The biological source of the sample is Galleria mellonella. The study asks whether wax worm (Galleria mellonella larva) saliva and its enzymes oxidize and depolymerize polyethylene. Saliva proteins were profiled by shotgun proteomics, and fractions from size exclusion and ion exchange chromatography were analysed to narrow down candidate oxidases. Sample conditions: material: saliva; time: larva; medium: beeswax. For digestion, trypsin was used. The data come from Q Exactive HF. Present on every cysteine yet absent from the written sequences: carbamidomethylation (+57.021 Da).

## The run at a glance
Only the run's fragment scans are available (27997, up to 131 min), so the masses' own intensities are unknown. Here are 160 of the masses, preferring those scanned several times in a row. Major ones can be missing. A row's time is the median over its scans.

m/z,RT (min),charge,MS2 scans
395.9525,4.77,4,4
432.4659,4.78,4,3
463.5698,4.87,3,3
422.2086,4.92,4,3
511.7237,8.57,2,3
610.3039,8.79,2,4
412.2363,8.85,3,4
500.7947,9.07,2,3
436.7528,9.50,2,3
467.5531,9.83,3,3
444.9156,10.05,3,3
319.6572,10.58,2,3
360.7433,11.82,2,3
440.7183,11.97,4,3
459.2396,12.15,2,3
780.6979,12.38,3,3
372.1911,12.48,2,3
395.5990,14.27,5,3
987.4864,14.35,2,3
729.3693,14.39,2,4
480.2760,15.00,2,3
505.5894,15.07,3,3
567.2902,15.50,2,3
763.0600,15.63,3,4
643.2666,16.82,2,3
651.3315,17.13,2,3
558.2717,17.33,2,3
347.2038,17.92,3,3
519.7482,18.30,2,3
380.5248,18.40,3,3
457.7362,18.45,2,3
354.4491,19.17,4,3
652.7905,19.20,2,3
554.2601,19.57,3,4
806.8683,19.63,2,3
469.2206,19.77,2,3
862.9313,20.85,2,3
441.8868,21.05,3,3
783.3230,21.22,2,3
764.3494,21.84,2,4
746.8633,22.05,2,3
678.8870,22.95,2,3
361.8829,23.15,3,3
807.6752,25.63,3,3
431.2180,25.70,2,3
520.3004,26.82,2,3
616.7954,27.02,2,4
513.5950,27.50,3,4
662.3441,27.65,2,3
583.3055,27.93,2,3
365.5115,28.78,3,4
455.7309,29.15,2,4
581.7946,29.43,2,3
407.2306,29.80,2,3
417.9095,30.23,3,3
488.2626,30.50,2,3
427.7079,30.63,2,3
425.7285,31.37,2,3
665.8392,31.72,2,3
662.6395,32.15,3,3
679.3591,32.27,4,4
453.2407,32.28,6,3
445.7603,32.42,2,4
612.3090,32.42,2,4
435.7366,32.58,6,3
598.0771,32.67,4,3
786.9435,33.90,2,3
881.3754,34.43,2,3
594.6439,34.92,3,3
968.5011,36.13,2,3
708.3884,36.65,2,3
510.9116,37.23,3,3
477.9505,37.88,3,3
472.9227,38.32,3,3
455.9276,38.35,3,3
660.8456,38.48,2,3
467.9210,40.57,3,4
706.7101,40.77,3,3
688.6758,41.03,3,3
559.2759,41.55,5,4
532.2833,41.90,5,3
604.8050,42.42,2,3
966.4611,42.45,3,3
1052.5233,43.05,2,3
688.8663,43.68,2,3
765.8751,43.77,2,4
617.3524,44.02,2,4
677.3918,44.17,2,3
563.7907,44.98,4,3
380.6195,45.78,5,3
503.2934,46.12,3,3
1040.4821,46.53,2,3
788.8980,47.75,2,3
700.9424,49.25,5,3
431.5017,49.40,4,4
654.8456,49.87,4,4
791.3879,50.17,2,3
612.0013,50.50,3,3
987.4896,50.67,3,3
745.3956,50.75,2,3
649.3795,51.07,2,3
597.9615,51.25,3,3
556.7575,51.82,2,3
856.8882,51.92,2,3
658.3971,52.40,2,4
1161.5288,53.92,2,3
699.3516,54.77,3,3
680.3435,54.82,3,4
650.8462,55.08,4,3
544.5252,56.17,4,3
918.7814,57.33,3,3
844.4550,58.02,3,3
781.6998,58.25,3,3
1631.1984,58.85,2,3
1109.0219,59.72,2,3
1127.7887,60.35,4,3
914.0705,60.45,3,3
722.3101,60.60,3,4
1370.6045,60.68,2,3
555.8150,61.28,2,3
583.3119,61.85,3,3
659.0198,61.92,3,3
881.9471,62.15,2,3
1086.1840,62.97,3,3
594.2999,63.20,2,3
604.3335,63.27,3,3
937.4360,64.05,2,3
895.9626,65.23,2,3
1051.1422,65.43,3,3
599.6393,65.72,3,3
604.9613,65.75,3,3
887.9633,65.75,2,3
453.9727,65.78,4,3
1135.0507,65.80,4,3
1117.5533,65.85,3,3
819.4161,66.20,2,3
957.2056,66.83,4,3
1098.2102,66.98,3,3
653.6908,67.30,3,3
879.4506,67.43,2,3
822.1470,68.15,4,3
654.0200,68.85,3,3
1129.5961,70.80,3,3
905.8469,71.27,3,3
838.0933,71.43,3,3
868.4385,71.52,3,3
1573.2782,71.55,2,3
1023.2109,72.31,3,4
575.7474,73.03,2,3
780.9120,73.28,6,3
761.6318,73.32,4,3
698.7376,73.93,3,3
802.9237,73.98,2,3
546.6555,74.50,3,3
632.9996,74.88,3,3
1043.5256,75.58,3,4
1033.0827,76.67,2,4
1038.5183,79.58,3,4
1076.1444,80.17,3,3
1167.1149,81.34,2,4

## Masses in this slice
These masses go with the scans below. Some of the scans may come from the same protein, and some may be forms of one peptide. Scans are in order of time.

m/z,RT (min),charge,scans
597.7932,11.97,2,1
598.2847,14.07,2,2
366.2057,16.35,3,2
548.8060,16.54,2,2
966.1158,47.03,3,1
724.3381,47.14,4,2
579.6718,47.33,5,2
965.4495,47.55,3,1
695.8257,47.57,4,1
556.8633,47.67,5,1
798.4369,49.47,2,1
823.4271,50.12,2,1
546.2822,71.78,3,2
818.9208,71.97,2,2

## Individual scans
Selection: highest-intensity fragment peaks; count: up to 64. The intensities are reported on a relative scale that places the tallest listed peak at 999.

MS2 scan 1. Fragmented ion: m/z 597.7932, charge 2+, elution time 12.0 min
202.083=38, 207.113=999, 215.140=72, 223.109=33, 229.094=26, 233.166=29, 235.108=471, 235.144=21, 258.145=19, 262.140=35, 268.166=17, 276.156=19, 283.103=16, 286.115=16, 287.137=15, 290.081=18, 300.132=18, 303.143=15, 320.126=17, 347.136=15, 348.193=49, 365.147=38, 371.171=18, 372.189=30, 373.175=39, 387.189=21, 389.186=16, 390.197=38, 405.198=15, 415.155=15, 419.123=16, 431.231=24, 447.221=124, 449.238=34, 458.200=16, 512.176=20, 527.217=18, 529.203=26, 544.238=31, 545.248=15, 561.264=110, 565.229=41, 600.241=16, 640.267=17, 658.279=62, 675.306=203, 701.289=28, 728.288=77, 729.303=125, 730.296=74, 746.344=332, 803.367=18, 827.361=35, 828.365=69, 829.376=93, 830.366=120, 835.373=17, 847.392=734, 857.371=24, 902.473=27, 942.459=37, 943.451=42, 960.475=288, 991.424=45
Peptide call: SFITANNGQDK [99%]
From: Ferritin (LOC113510017, A0A6J3C1B1)
Fragment matches: {"y2": 262.14, "y3": 390.20, "y4": 447.22, "y5": 561.26, "y6": 675.31, "y7": 746.34, "y8": 847.39, "y9": 960.48, "b2": 235.11, "b3": 348.19, "b4": 449.24, "y3-H2O": 372.19, "y3-NH3": 373.18, "y5-NH3": 544.24, "y6-NH3": 658.28, "y8-H2O": 829.38, "y8-NH3": 830.37, "y9-H2O": 942.46, "y9-NH3": 943.45, "b4-H2O": 431.23, "a2": 207.11, "int IT": 215.14, "int NN": 229.09, "int NNG": 286.12, "int TAN": 287.14, "int ANN": 300.13, "int NGQD": 415.16}
Looks chimeric with: NSYVYCEEK (2+, m/z 596.26): b2 202.08, y2 276.16, b3 365.15, y3 405.20, y4 565.23, y5 728.29, y6 827.36

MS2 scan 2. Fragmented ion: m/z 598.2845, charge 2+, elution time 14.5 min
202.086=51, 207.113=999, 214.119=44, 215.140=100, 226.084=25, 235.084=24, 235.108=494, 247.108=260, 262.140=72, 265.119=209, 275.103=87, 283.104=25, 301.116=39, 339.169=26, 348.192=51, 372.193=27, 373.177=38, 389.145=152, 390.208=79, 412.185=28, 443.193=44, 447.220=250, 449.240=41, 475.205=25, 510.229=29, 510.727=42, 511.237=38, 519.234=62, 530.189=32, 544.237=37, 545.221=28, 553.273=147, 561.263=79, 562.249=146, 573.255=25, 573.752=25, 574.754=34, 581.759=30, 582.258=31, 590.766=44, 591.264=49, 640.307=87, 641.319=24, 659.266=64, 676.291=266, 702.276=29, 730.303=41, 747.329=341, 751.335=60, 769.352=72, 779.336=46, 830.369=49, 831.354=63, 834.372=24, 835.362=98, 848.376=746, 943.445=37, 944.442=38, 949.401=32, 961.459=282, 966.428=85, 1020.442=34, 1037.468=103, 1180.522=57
Against scan 1, the neutral mass is about 0.98 Da heavier. Recurring here: scan 1's b2, b3, b4, y2 and y4. Moved by the same mass: that scan's y5 to 562.25, y6 to 676.29, y7 to 747.33, y8 to 848.38, y9 to 961.46.
Peptide call: SFITANN(deam)GQDK [98%]
From: Ferritin (LOC113510017, A0A6J3C1B1)
Fragment matches: {"y2": 262.14, "y4": 447.22, "y5": 562.25, "y6": 676.29, "y7": 747.33, "y8": 848.38, "y9": 961.46, "b2": 235.11, "b3": 348.19, "b4": 449.24, "y3-NH3": 373.18, "y5-H2O": 544.24, "y5-NH3": 545.22, "y6-NH3": 659.27, "y7-NH3": 730.30, "y8-H2O": 830.37, "y8-NH3": 831.35, "y9-H2O": 943.45, "y9-NH3": 944.44, "a2": 207.11, "int IT": 215.14, "int ANN(deam)": 301.12}

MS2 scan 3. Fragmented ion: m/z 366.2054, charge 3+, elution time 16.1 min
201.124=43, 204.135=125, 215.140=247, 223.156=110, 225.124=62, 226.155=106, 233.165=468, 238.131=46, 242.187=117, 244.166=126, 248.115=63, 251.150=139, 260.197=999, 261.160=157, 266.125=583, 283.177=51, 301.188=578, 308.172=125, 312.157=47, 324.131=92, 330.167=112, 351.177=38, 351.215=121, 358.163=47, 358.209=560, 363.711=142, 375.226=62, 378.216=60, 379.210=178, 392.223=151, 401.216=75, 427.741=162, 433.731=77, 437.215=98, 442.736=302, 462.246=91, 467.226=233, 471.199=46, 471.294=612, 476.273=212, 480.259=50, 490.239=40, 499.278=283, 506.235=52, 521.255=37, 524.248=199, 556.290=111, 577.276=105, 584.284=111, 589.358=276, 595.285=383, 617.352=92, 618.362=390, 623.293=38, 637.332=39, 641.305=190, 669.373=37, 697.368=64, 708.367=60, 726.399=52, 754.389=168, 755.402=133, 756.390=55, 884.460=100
Peptide call: ELAGHITDLK [99%]
From: Ferritin (LOC113510017, A0A6J3C1B1)
Fragment matches: {"y2": 260.20, "y3": 375.23, "y4": 476.27, "y5": 589.36, "y6++": 363.71, "y7++": 392.22, "y8++": 427.74, "y2-H2O": 242.19, "b2-H2O": 225.12, "b5-H2O": 490.24, "a2": 215.14, "int AGH": 266.13, "int GHI": 308.17, "int ITD-H2O": 312.16, "int ITD": 330.17, "int LAGH": 379.21, "int HITD": 467.23}

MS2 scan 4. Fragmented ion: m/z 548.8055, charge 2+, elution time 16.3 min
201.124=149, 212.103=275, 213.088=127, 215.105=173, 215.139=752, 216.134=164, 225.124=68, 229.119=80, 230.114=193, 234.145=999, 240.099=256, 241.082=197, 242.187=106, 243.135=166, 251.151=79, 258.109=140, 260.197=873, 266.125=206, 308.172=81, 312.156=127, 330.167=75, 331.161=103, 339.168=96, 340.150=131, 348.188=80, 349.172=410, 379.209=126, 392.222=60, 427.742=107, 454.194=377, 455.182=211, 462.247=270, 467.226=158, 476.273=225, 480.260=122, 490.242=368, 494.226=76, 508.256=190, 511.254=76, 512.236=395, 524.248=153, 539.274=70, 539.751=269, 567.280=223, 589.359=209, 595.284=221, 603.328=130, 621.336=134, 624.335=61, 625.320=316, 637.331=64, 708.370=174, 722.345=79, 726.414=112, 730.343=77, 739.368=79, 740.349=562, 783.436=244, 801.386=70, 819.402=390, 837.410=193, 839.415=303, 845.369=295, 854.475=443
Same neutral mass as scan 3, at another charge and at about the same time. The peaks in common include scan 3's y2, y4, y5, y7++ and y8++.
Peptide call: ELAGHITDLK [99%]
From: Ferritin (LOC113510017, A0A6J3C1B1)
Fragment matches: {"y2": 260.20, "y4": 476.27, "y5": 589.36, "y6": 726.41, "y7": 783.44, "y7++": 392.22, "y8": 854.48, "y8++": 427.74, "b2": 243.14, "b5": 508.26, "b6": 621.34, "b8": 837.41, "y2-H2O": 242.19, "b2-H2O": 225.12, "b5-H2O": 490.24, "b6-H2O": 603.33, "b8-H2O": 819.40, "a2": 215.14, "a5": 480.26, "int AGH": 266.13, "int GHI": 308.17, "int ITD-H2O": 312.16, "int ITD": 330.17, "int LAGH": 379.21, "int HITD": 467.23}

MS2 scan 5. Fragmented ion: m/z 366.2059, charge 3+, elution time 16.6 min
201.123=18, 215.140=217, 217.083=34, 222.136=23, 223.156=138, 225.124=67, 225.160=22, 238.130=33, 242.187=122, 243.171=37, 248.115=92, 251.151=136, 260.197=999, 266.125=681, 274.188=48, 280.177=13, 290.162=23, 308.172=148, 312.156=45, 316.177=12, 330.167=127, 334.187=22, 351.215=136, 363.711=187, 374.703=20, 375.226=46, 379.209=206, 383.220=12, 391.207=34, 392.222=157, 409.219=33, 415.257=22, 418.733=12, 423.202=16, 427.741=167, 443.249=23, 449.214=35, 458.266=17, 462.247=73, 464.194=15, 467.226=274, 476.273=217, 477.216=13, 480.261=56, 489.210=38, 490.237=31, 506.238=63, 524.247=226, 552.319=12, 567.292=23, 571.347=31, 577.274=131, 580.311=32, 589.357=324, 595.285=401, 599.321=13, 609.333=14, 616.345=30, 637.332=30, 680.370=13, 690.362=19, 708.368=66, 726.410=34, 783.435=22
The same neutral mass as scan 4, at another charge and at about the same time. Recurring here: that scan's y2, y4, y5, y6, y7, y7++ and y8++.
Peptide call: ELAGHITDLK [99%]
From: Ferritin (LOC113510017, A0A6J3C1B1)
Fragment matches: {"y2": 260.20, "y3": 375.23, "y4": 476.27, "y5": 589.36, "y6": 726.41, "y6++": 363.71, "y7": 783.44, "y7++": 392.22, "y8++": 427.74, "y2-H2O": 242.19, "y2-NH3": 243.17, "y4-H2O": 458.27, "y5-H2O": 571.35, "y7-H2O++": 383.22, "y8-H2O++": 418.73, "b2-H2O": 225.12, "b5-H2O": 490.24, "a2": 215.14, "int TD": 217.08, "int HI-CO": 223.16, "int HI": 251.15, "int AGH": 266.13, "int GHI": 308.17, "int ITD-H2O": 312.16, "int ITD": 330.17, "int LAGH": 379.21, "int GHIT": 409.22, "int ITDL": 443.25, "int HITD": 467.23}

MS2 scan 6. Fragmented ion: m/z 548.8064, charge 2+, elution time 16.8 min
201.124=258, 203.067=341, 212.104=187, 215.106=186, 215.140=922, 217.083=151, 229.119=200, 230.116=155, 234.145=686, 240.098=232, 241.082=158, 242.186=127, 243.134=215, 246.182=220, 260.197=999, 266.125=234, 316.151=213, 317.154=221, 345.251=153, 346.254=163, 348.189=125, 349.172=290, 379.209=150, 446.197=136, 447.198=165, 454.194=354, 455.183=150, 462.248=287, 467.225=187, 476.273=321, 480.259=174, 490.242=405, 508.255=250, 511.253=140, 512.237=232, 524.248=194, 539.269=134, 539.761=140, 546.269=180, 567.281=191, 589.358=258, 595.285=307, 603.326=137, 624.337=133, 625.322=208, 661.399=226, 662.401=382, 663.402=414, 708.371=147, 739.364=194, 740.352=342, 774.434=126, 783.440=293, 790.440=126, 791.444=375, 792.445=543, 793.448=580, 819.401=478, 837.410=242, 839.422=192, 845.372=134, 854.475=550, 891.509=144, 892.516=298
Same precursor as scan 4. The peaks in common include that scan's b2, b5, b8, y2, y4, y5, y7 and y8.
Peptide call: ELAGHITDLK [99%]
From: Ferritin (LOC113510017, A0A6J3C1B1)
Fragment matches: {"y2": 260.20, "y4": 476.27, "y5": 589.36, "y7": 783.44, "y8": 854.48, "b2": 243.13, "b5": 508.26, "b8": 837.41, "y2-H2O": 242.19, "b5-H2O": 490.24, "b6-H2O": 603.33, "b8-H2O": 819.40, "a2": 215.14, "a5": 480.26, "int AGH": 266.13, "int LAGH": 379.21, "int HITD": 467.23}

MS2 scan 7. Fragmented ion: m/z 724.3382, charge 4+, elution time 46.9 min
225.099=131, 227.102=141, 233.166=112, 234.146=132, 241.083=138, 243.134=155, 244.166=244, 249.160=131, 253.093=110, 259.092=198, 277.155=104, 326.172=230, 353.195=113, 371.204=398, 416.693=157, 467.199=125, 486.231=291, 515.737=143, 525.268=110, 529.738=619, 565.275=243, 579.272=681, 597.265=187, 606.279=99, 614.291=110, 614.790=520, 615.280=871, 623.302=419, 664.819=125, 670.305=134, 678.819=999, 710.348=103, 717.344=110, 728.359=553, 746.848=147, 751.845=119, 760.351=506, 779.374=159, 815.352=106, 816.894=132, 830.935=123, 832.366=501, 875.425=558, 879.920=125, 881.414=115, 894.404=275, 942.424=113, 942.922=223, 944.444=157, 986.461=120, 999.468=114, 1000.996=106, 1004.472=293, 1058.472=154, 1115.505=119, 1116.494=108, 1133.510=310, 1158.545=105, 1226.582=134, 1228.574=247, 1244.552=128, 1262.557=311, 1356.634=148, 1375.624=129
Peptide call: NSQHLHDPEVAQYLEEEFIEDHSK [99%]
From: Ferritin (LOC113510017, A0A6J3C1B1)
Fragment matches: {"y2": 234.15, "y3": 371.20, "y4": 486.23, "y5": 615.28, "y6": 728.36, "y7": 875.43, "y8": 1004.47, "y9": 1133.51, "y10": 1262.56, "b4": 467.20, "b6": 717.34, "b7": 832.37, "b7++": 416.69, "b9": 1058.47, "b9++": 529.74, "b10++": 579.27, "b11": 1228.57, "b11++": 614.79, "b12": 1356.63, "b12++": 678.82, "b13++": 760.35, "b14++": 816.89, "b15++": 881.41, "y3-H2O": 353.20, "y5-H2O": 597.27, "y6-H2O": 710.35, "y8-H2O": 986.46, "y9-H2O": 1115.51, "y9-NH3": 1116.49, "y10-H2O": 1244.55, "b4-H2O++": 225.10, "b7-NH3": 815.35, "b11-NH3++": 606.28, "b12-NH3++": 670.31, "b13-NH3++": 751.85, "int PE": 227.10, "int EE-H2O": 241.08, "int LE": 243.13, "int YL-CO": 249.16, "int HD": 253.09, "int EE": 259.09, "int YL": 277.16, "int PEV": 326.17, "int PEVAQ": 525.27}

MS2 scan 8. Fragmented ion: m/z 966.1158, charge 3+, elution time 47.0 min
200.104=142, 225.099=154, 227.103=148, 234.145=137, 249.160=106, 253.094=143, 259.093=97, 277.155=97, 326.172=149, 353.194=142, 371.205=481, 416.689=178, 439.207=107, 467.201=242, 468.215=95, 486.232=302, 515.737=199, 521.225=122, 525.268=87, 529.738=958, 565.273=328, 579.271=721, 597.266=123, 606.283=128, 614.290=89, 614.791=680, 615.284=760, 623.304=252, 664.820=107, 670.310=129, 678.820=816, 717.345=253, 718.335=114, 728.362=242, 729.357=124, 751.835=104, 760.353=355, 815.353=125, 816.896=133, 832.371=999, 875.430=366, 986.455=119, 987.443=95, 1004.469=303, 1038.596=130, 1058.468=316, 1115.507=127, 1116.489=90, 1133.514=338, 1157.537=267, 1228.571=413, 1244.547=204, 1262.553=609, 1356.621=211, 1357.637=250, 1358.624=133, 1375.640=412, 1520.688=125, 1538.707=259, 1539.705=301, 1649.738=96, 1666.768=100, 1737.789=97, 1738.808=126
Peptide call: NSQHLHDPEVAQYLEEEFIEDHSK as its M+2 isotope [99%]
From: Ferritin (LOC113510017, A0A6J3C1B1)
Fragment matches: {"y2": 234.15, "y3": 371.21, "y4": 486.23, "y6": 728.36, "y7": 875.43, "y8": 1004.47, "y9": 1133.51, "y10": 1262.55, "y11": 1375.64, "y12": 1538.71, "y13": 1666.77, "y14": 1737.79, "b4": 467.20, "b6": 717.35, "b7": 832.37, "b7++": 416.69, "b9": 1058.47, "b9++": 529.74, "b10": 1157.54, "b10++": 579.27, "b11": 1228.57, "b11++": 614.79, "b12": 1356.62, "b12++": 678.82, "b13++": 760.35, "b14++": 816.90, "y3-H2O": 353.19, "y5-H2O": 597.27, "y8-H2O": 986.46, "y8-NH3": 987.44, "y9-H2O": 1115.51, "y9-NH3": 1116.49, "y10-H2O": 1244.55, "y11-H2O": 1357.64, "y11-NH3": 1358.62, "y12-H2O": 1520.69, "y13-NH3": 1649.74, "b4-H2O++": 225.10, "b7-NH3": 815.35, "b9-NH3++": 521.23, "b11-NH3++": 606.28, "b12-NH3++": 670.31, "b13-NH3++": 751.84, "a4": 439.21, "int AQ": 200.10, "int PE": 227.10, "int YL-CO": 249.16, "int HD": 253.09, "int EE": 259.09, "int YL": 277.16, "int PEV": 326.17, "int PEVAQ": 525.27, "y12 iso1": 1539.71}

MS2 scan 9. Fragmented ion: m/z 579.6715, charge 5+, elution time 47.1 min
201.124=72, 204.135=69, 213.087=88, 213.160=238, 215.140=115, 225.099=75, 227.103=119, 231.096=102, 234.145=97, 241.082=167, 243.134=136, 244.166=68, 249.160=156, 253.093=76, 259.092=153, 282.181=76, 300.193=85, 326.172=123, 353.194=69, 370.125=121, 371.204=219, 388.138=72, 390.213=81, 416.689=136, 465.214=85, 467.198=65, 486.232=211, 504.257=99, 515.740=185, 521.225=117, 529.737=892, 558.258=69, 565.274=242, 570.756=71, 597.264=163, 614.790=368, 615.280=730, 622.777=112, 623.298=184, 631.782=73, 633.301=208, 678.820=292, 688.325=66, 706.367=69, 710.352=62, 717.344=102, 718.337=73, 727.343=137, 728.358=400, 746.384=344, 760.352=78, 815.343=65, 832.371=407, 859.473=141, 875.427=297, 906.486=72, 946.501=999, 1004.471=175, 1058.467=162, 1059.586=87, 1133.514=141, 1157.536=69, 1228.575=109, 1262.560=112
Same neutral mass as scan 7, at another charge and at about the same time. Shared peaks include scan 7's y3, y4, y5, y6, y7, y8, y9 and y10.
Peptide call: NSQHLHDPEVAQYLEEEFIEDHSK [99%]
From: Ferritin (LOC113510017, A0A6J3C1B1)
Fragment matches: {"y2": 234.15, "y3": 371.20, "y4": 486.23, "y5": 615.28, "y6": 728.36, "y7": 875.43, "y8": 1004.47, "y9": 1133.51, "y10": 1262.56, "y10++": 631.78, "y11++": 688.33, "b4": 467.20, "b6": 717.34, "b7": 832.37, "b7++": 416.69, "b8++": 465.21, "b9": 1058.47, "b9++": 529.74, "b10": 1157.54, "b11": 1228.58, "b11++": 614.79, "b12++": 678.82, "b13++": 760.35, "y3-H2O": 353.19, "y5-H2O": 597.26, "y6-H2O": 710.35, "y9-H2O++": 558.26, "y10-H2O++": 622.78, "b4-H2O++": 225.10, "b7-NH3": 815.34, "b9-NH3++": 521.23, "b10-NH3++": 570.76, "int DP": 213.09, "int LE-CO": 215.14, "int PE": 227.10, "int EE-CO": 231.10, "int EE-H2O": 241.08, "int LE": 243.13, "int HD": 253.09, "int EE": 259.09, "int PEV": 326.17, "int EEE-H2O": 370.13, "int EEE": 388.14}

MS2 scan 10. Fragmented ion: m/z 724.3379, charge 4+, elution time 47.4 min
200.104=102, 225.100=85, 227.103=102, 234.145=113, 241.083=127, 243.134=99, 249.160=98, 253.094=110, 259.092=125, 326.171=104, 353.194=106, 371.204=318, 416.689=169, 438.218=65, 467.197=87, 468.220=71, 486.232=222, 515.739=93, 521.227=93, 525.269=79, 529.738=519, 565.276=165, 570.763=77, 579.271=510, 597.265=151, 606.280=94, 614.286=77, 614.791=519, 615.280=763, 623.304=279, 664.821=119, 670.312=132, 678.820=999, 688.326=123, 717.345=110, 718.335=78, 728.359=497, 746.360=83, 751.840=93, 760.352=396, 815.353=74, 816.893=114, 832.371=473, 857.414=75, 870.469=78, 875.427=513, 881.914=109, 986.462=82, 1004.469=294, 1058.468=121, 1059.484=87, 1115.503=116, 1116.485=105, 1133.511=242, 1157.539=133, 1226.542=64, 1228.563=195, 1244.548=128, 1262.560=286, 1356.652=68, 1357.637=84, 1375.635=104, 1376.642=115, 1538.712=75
The same precursor as scan 7. Shared peaks include scan 7's y3, y4, y5, y6, y7, y8, y9 and y10.
Peptide call: NSQHLHDPEVAQYLEEEFIEDHSK [99%]
From: Ferritin (LOC113510017, A0A6J3C1B1)
Fragment matches: {"y2": 234.15, "y3": 371.20, "y4": 486.23, "y5": 615.28, "y6": 728.36, "y7": 875.43, "y7++": 438.22, "y8": 1004.47, "y9": 1133.51, "y10": 1262.56, "y11": 1375.64, "y11++": 688.33, "y12": 1538.71, "b4": 467.20, "b6": 717.35, "b7": 832.37, "b7++": 416.69, "b9": 1058.47, "b9++": 529.74, "b10": 1157.54, "b10++": 579.27, "b11": 1228.56, "b11++": 614.79, "b12++": 678.82, "b13++": 760.35, "b14++": 816.89, "y3-H2O": 353.19, "y4-H2O": 468.22, "y5-H2O": 597.27, "y7-H2O": 857.41, "y8-H2O": 986.46, "y9-H2O": 1115.50, "y9-NH3": 1116.49, "y10-H2O": 1244.55, "y11-H2O": 1357.64, "b4-H2O++": 225.10, "b7-NH3": 815.35, "b9-NH3++": 521.23, "b10-NH3++": 570.76, "b11-NH3++": 606.28, "b12-NH3++": 670.31, "b13-NH3++": 751.84, "int AQ": 200.10, "int PE": 227.10, "int EE-H2O": 241.08, "int LE": 243.13, "int HD": 253.09, "int EE": 259.09, "int PEV": 326.17, "int PEVAQ": 525.27, "y11 iso1": 1376.64}

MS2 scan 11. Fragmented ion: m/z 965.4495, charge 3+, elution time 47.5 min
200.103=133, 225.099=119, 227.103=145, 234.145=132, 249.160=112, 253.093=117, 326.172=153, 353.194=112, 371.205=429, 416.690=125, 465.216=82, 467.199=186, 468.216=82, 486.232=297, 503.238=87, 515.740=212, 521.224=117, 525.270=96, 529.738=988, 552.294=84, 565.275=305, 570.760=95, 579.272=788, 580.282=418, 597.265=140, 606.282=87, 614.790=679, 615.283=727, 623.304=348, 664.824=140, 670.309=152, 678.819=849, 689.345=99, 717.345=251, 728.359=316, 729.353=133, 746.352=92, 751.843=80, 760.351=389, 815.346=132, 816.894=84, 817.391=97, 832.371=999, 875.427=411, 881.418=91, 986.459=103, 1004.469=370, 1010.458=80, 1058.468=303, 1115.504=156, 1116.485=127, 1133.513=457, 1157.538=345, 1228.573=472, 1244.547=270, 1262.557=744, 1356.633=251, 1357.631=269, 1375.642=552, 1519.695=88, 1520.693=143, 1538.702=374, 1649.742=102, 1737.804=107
The same neutral mass as scan 7, in a different charge state. The peaks in common include that scan's y2, y3, y4, y6, y7, y8, y9 and y10.
Peptide call: NSQHLHDPEVAQYLEEEFIEDHSK [99%]
From: Ferritin (LOC113510017, A0A6J3C1B1)
Fragment matches: {"y2": 234.15, "y3": 371.21, "y4": 486.23, "y6": 728.36, "y7": 875.43, "y8": 1004.47, "y9": 1133.51, "y10": 1262.56, "y11": 1375.64, "y12": 1538.70, "y14": 1737.80, "b4": 467.20, "b5": 580.28, "b6": 717.35, "b7": 832.37, "b7++": 416.69, "b8++": 465.22, "b9": 1058.47, "b9++": 529.74, "b10": 1157.54, "b10++": 579.27, "b11": 1228.57, "b11++": 614.79, "b12": 1356.63, "b12++": 678.82, "b13": 1519.70, "b13++": 760.35, "b14++": 816.89, "b15++": 881.42, "b17++": 1010.46, "y3-H2O": 353.19, "y5-H2O": 597.27, "y8-H2O": 986.46, "y9-H2O": 1115.50, "y9-NH3": 1116.49, "y10-H2O": 1244.55, "y11-H2O": 1357.63, "y12-H2O": 1520.69, "y13-NH3": 1649.74, "b4-H2O++": 225.10, "b7-NH3": 815.35, "b9-NH3++": 521.22, "b10-NH3++": 570.76, "b11-NH3++": 606.28, "b12-NH3++": 670.31, "b13-NH3++": 751.84, "a5": 552.29, "a6": 689.35, "int AQ": 200.10, "int PE": 227.10, "int HD": 253.09, "int PEV": 326.17, "int HLHD": 503.24, "int PEVAQ": 525.27, "b14++ iso1": 817.39}

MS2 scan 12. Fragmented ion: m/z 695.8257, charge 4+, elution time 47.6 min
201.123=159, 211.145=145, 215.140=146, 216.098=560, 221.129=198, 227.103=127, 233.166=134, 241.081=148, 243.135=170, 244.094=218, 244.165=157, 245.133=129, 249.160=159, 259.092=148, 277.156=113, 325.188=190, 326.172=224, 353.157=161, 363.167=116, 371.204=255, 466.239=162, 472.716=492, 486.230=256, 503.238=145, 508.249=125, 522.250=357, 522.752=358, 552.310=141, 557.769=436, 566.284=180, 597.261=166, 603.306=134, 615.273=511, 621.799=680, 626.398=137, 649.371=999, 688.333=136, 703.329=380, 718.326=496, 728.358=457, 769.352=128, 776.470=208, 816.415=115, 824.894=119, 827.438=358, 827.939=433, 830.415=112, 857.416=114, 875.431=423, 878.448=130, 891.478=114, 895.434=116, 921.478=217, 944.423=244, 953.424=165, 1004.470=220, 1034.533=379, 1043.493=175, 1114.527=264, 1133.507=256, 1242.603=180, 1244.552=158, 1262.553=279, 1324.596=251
Compared with scan 9, this peptide measures about 114.05 Da lighter. The peaks in common include that scan's y3, y4, y5, y6, y7, y8, y9 and y10. Shifted by that mass, divided by the ion's charge: that scan's b4 to 353.16 (b3 here), b6 to 603.31 (b5 here), b7 to 718.33 (b6 here), b9 to 944.42 (b8 here), b9++ to 472.72 (b8++ here).
Peptide call: SQHLHDPEVAQYLEEEFIEDHSK [99%]
From: Ferritin (LOC113510017, A0A6J3C1B1)
Fragment matches: {"y3": 371.20, "y4": 486.23, "y5": 615.27, "y6": 728.36, "y7": 875.43, "y8": 1004.47, "y9": 1133.51, "y10": 1262.55, "b2": 216.10, "b3": 353.16, "b4": 466.24, "b5": 603.31, "b6": 718.33, "b8": 944.42, "b8++": 472.72, "b9": 1043.49, "b9++": 522.25, "b10": 1114.53, "b10++": 557.77, "b11++": 621.80, "b12++": 703.33, "b16++": 953.42, "y5-H2O": 597.26, "y7-H2O": 857.42, "y10-H2O": 1244.55, "int LE-CO": 215.14, "int PE": 227.10, "int EE-H2O": 241.08, "int LE": 243.14, "int YL-CO": 249.16, "int EE": 259.09, "int YL": 277.16, "int PEV": 326.17, "int AQY": 363.17, "int HLHD": 503.24, "int PEVAQY": 688.33, "b9++ iso1": 522.75}

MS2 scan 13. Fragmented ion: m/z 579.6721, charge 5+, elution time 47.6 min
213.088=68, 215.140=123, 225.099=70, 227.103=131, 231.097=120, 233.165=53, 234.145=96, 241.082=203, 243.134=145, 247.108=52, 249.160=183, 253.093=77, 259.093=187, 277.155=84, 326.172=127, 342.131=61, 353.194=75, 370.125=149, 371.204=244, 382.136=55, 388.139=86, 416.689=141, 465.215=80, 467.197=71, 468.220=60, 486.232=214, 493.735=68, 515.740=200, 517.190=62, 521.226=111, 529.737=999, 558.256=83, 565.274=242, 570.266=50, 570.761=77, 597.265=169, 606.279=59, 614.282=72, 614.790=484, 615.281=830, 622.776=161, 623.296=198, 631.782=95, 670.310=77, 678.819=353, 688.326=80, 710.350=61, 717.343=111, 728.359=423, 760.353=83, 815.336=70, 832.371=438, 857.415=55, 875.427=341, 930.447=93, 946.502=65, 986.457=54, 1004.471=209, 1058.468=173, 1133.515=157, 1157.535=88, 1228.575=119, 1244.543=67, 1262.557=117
Same neutral mass as scan 7, at another charge. Recurring here: that scan's y3, y4, y5, y6, y7, y8, y9 and y10.
Peptide call: NSQHLHDPEVAQYLEEEFIEDHSK [99%]
From: Ferritin (LOC113510017, A0A6J3C1B1)
Fragment matches: {"y2": 234.15, "y3": 371.20, "y4": 486.23, "y5": 615.28, "y6": 728.36, "y7": 875.43, "y8": 1004.47, "y9": 1133.52, "y10": 1262.56, "y10++": 631.78, "y11++": 688.33, "b4": 467.20, "b6": 717.34, "b7": 832.37, "b7++": 416.69, "b8++": 465.22, "b9": 1058.47, "b9++": 529.74, "b10": 1157.54, "b11": 1228.58, "b11++": 614.79, "b12++": 678.82, "b13++": 760.35, "y3-H2O": 353.19, "y4-H2O": 468.22, "y5-H2O": 597.27, "y6-H2O": 710.35, "y7-H2O": 857.42, "y8-H2O": 986.46, "y8-H2O++": 493.74, "y9-H2O++": 558.26, "y10-H2O": 1244.54, "y10-H2O++": 622.78, "b4-H2O++": 225.10, "b9-NH3++": 521.23, "b10-H2O++": 570.27, "b10-NH3++": 570.76, "b11-NH3++": 606.28, "b12-NH3++": 670.31, "int DP": 213.09, "int LE-CO": 215.14, "int PE": 227.10, "int EE-CO": 231.10, "int EE-H2O": 241.08, "int LE": 243.13, "int YL-CO": 249.16, "int HD": 253.09, "int EE": 259.09, "int YL": 277.16, "int PEV": 326.17, "int DPE": 342.13, "int EEE-H2O": 370.13, "int EDH": 382.14, "int EEE": 388.14}

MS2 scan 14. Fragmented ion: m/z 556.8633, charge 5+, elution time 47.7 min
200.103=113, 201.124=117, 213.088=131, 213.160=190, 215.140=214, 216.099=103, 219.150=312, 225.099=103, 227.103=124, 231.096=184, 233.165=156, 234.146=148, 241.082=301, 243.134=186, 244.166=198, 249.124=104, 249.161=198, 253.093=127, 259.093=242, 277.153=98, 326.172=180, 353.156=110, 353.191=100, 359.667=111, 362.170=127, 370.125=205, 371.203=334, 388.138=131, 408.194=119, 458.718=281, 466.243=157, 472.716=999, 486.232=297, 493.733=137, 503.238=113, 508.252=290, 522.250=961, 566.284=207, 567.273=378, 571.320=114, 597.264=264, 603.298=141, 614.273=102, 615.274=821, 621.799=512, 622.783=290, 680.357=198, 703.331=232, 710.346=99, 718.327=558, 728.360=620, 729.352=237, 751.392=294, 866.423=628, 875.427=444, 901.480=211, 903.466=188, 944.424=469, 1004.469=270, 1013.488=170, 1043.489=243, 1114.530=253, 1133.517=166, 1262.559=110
The same neutral mass as scan 12, at another charge and at about the same time. Shared peaks include that scan's y3, y4, y5, y6, y7, y8, y9 and y10.
Peptide call: SQHLHDPEVAQYLEEEFIEDHSK [99%]
From: Ferritin (LOC113510017, A0A6J3C1B1)
Fragment matches: {"y2": 234.15, "y3": 371.20, "y4": 486.23, "y5": 615.27, "y6": 728.36, "y7": 875.43, "y8": 1004.47, "y9": 1133.52, "y10": 1262.56, "b2": 216.10, "b3": 353.16, "b4": 466.24, "b5": 603.30, "b6": 718.33, "b6++": 359.67, "b7++": 408.19, "b8": 944.42, "b8++": 472.72, "b9": 1043.49, "b9++": 522.25, "b10": 1114.53, "b11++": 621.80, "b12++": 703.33, "y3-H2O": 353.19, "y5-H2O": 597.26, "y6-H2O": 710.35, "y8-H2O++": 493.73, "y10-H2O++": 622.78, "int AQ": 200.10, "int DP": 213.09, "int LE-CO": 215.14, "int HS": 225.10, "int PE": 227.10, "int EE-CO": 231.10, "int EE-H2O": 241.08, "int LE": 243.13, "int YL-CO": 249.16, "int HD": 253.09, "int EE": 259.09, "int YL": 277.15, "int PEV": 326.17, "int EEE-H2O": 370.13, "int EEE": 388.14, "int HLHD": 503.24}

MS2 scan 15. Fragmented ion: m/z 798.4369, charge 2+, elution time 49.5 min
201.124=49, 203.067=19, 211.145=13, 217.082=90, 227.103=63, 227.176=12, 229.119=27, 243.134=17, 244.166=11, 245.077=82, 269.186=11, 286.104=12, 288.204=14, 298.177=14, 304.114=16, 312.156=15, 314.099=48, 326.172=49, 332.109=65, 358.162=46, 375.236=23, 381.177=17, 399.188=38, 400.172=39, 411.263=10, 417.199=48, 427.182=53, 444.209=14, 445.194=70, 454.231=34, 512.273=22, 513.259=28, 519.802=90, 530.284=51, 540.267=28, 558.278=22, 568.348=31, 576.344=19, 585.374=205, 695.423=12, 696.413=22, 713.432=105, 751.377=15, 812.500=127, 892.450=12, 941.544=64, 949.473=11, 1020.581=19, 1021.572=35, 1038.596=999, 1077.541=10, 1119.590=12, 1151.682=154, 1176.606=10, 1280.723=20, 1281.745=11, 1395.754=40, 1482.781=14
Peptide call: EISDIVHSIDLINK [45%]
From: Uncharacterized protein LOC128201331 (LOC128201331, A0ABM3MRY7), if the peptide is right
Fragment matches: {"y9": 1038.60, "y9++": 519.80, "y10": 1151.68, "y10++": 576.34, "b2": 243.13, "b4": 445.19, "b5": 558.28, "y9-H2O": 1020.58, "y9-NH3": 1021.57, "b3-H2O": 312.16, "b4-H2O": 427.18, "b5-H2O": 540.27, "a4": 417.20, "a5": 530.28, "int IS": 201.12, "int SD": 203.07, "int LI": 227.18, "int DI": 229.12}

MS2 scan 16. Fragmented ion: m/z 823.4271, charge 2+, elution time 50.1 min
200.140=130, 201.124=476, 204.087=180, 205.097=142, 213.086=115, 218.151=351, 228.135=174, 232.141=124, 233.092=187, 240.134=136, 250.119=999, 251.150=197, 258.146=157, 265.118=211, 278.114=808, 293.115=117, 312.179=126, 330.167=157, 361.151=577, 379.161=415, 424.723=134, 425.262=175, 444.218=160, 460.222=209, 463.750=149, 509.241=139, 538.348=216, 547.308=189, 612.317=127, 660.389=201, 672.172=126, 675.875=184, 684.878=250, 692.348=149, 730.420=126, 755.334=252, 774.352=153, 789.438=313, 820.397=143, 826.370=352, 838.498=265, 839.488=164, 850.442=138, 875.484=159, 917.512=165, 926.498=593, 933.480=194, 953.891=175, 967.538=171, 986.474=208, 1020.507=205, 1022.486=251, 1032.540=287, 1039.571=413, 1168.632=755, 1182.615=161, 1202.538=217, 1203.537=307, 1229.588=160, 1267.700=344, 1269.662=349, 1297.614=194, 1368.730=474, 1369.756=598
Peptide call: NYTVELHELESLAK [99%]
From: Ferritin (LOC113510017, A0A6J3C1B1)
Fragment matches: {"y2": 218.15, "y5": 547.31, "y6": 660.39, "y7": 789.44, "y8": 926.50, "y8++": 463.75, "y9": 1039.57, "y10": 1168.63, "y11": 1267.70, "y12": 1368.73, "y12++": 684.88, "b2": 278.11, "b3": 379.16, "b8": 986.47, "y2-H2O": 200.14, "y2-NH3": 201.12, "y12-H2O++": 675.88, "b3-H2O": 361.15, "b4-H2O": 460.22, "b11-H2O": 1297.61, "a2": 250.12, "int LH": 251.15, "int YT": 265.12, "int TVE": 330.17}

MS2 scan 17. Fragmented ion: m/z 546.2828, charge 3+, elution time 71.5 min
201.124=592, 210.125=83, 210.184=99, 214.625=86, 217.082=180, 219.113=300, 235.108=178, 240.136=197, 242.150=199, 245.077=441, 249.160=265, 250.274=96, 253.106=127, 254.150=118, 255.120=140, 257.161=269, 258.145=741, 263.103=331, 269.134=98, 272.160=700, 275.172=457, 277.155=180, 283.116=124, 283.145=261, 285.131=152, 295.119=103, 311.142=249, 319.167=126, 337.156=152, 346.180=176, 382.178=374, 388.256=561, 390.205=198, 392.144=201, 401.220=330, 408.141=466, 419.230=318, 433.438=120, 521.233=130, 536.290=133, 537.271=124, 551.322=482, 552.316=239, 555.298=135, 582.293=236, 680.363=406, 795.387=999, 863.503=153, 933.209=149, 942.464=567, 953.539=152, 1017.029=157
Peptide call: SLAFYLFDEYLQK [99%]
From: Ferritin (LOC113510017, A0A6J3C1B1)
Fragment matches: {"y2": 275.17, "y3": 388.26, "y4": 551.32, "y5": 680.36, "y6": 795.39, "y7": 942.46, "b2": 201.12, "b3": 272.16, "b4": 419.23, "b5": 582.29, "y2-H2O": 257.16, "y2-NH3": 258.15, "b3-H2O": 254.15, "b4-H2O": 401.22, "int DE-CO": 217.08, "int AF": 219.11, "int FD-CO": 235.11, "int LQ": 242.15, "int DE": 245.08, "int YL-CO": 249.16, "int FD": 263.10, "int YL": 277.16, "int AFY": 382.18, "int FDE": 392.14, "int DEY": 408.14}

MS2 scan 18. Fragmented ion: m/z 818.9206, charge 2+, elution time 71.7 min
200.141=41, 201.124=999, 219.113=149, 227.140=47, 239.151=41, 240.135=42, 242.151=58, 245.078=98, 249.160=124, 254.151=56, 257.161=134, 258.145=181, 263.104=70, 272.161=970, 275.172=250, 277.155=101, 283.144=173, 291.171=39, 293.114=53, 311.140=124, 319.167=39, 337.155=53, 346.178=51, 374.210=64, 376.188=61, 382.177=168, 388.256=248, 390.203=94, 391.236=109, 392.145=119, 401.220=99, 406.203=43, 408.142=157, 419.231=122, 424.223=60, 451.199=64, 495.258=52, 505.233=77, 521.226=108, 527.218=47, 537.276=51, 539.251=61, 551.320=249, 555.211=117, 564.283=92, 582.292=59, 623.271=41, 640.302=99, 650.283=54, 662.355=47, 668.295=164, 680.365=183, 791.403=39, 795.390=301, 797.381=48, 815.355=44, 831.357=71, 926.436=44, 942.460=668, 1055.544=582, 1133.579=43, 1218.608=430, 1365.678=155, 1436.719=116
The same neutral mass as scan 17, in a different charge state and at about the same time. Shared peaks include that scan's b4, b5, y2, y3, y4, y5, y6 and y7.
Peptide call: SLAFYLFDEYLQK [99%]
From: Ferritin (LOC113510017, A0A6J3C1B1)
Fragment matches: {"y2": 275.17, "y3": 388.26, "y4": 551.32, "y5": 680.37, "y6": 795.39, "y7": 942.46, "y8": 1055.54, "y9": 1218.61, "y10": 1365.68, "y11": 1436.72, "b2": 201.12, "b3": 272.16, "b4": 419.23, "b5": 582.29, "y2-H2O": 257.16, "y2-NH3": 258.15, "y5-H2O": 662.36, "b3-H2O": 254.15, "b4-H2O": 401.22, "b5-H2O": 564.28, "a4": 391.24, "int AF": 219.11, "int LQ": 242.15, "int DE": 245.08, "int YL-CO": 249.16, "int FD": 263.10, "int YL": 277.16, "int FY-CO": 283.14, "int EY": 293.11, "int FY": 311.14, "int LFD": 376.19, "int AFY": 382.18, "int FDE": 392.15, "int DEY": 408.14, "int FYL": 424.22, "int LAFY": 495.26, "int LFDE": 505.23, "int DEYL": 521.23, "int YLFD": 539.25, "int FDEY": 555.21}

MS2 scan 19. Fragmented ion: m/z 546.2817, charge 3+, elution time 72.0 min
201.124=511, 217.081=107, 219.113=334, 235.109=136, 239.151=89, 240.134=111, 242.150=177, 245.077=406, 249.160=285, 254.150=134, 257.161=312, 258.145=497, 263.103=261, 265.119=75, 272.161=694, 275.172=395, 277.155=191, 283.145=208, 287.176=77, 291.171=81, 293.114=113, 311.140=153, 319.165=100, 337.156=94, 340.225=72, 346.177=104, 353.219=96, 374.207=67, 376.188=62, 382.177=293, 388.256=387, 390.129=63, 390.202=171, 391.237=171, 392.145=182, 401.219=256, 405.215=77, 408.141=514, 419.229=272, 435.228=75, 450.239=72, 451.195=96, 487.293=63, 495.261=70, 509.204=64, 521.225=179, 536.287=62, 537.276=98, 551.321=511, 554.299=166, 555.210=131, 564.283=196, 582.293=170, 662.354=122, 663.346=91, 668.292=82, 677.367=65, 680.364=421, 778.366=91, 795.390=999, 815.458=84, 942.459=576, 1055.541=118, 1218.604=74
Same precursor as scan 17. Shared peaks include that scan's b4, b5, y2, y3, y4, y5, y6 and y7.
Peptide call: SLAFYLFDEYLQK [99%]
From: Ferritin (LOC113510017, A0A6J3C1B1)
Fragment matches: {"y2": 275.17, "y3": 388.26, "y4": 551.32, "y5": 680.36, "y6": 795.39, "y7": 942.46, "y8": 1055.54, "y9": 1218.60, "b2": 201.12, "b3": 272.16, "b4": 419.23, "b5": 582.29, "y2-H2O": 257.16, "y2-NH3": 258.15, "y5-H2O": 662.35, "y6-NH3": 778.37, "b3-H2O": 254.15, "b4-H2O": 401.22, "b5-H2O": 564.28, "b6-H2O": 677.37, "a4": 391.24, "a5": 554.30, "int DE-CO": 217.08, "int AF": 219.11, "int FD-CO": 235.11, "int LQ": 242.15, "int DE": 245.08, "int YL-CO": 249.16, "int FD": 263.10, "int EY-CO": 265.12, "int YL": 277.16, "int FY-CO": 283.15, "int EY": 293.11, "int FY": 311.14, "int LFD": 376.19, "int AFY": 382.18, "int DEY-H2O": 390.13, "int FDE": 392.15, "int YLQ": 405.22, "int DEY": 408.14, "int LAFY": 495.26, "int DEYL": 521.23, "int FDEY": 555.21}

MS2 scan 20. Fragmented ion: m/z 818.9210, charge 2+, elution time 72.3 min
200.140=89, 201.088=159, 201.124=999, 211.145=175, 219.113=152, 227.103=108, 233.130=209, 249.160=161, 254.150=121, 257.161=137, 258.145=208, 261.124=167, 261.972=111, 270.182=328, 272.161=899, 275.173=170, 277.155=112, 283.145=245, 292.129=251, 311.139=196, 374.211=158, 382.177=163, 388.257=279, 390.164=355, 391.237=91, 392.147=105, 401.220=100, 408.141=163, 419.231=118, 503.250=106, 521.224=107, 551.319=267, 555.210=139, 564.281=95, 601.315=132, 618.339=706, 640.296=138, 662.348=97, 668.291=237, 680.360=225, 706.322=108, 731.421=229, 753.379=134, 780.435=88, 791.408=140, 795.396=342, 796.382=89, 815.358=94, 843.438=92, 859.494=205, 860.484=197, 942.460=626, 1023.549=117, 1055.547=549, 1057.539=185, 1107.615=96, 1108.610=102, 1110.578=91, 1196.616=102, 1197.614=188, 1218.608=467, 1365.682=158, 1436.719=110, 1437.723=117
Same precursor as scan 18. The peaks in common include that scan's y4, y5, y6, y7, y8, y9, y10 and y11.
Peptide call: SLAFYLFDEYLQK [99%]
From: Ferritin (LOC113510017, A0A6J3C1B1)
Fragment matches: {"y2": 275.17, "y3": 388.26, "y4": 551.32, "y5": 680.36, "y6": 795.40, "y7": 942.46, "y8": 1055.55, "y9": 1218.61, "y10": 1365.68, "y11": 1436.72, "b2": 201.12, "b3": 272.16, "b4": 419.23, "y2-H2O": 257.16, "y2-NH3": 258.15, "y5-H2O": 662.35, "b3-H2O": 254.15, "b4-H2O": 401.22, "b5-H2O": 564.28, "a4": 391.24, "int AF": 219.11, "int YL-CO": 249.16, "int YL": 277.16, "int FY-CO": 283.15, "int FY": 311.14, "int AFY": 382.18, "int FDE": 392.15, "int DEY": 408.14, "int DEYL": 521.22, "int FDEY": 555.21, "y11 iso1": 1437.72}

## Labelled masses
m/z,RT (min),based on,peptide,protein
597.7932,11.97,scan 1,SFITANNGQDK,Ferritin (A0A6J3C1B1)
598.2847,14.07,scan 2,SFITANN(deam)GQDK,Ferritin (A0A6J3C1B1)
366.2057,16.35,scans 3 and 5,ELAGHITDLK,Ferritin (A0A6J3C1B1)
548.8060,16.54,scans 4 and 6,ELAGHITDLK,Ferritin (A0A6J3C1B1)
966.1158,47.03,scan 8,NSQHLHDPEVAQYLEEEFIEDHSK as its M+2 isotope,Ferritin (A0A6J3C1B1)
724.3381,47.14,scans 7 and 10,NSQHLHDPEVAQYLEEEFIEDHSK,Ferritin (A0A6J3C1B1)
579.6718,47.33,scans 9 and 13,NSQHLHDPEVAQYLEEEFIEDHSK,Ferritin (A0A6J3C1B1)
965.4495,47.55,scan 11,NSQHLHDPEVAQYLEEEFIEDHSK,Ferritin (A0A6J3C1B1)
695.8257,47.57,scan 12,SQHLHDPEVAQYLEEEFIEDHSK,Ferritin (A0A6J3C1B1)
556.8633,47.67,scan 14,SQHLHDPEVAQYLEEEFIEDHSK,Ferritin (A0A6J3C1B1)
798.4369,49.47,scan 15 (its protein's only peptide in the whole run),EISDIVHSIDLINK (only a guess),"Uncharacterized protein LOC128201331 (A0ABM3MRY7), if the peptide is right (rests on one peptide)"
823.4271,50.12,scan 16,NYTVELHELESLAK,Ferritin (A0A6J3C1B1)
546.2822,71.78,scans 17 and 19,SLAFYLFDEYLQK,Ferritin (A0A6J3C1B1)
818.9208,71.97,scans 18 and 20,SLAFYLFDEYLQK,Ferritin (A0A6J3C1B1)

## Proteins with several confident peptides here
- Scans 1, 2, 3, 4, 5, 6, 7, 8, 9, 10, 11, 12, 13, 14, 16, 17, 18, 19 and 20: 6 peptides of Ferritin (LOC113510017, A0A6J3C1B1). These scans cover residues 140-153, 175-198 and 202-235 of its 237 residues.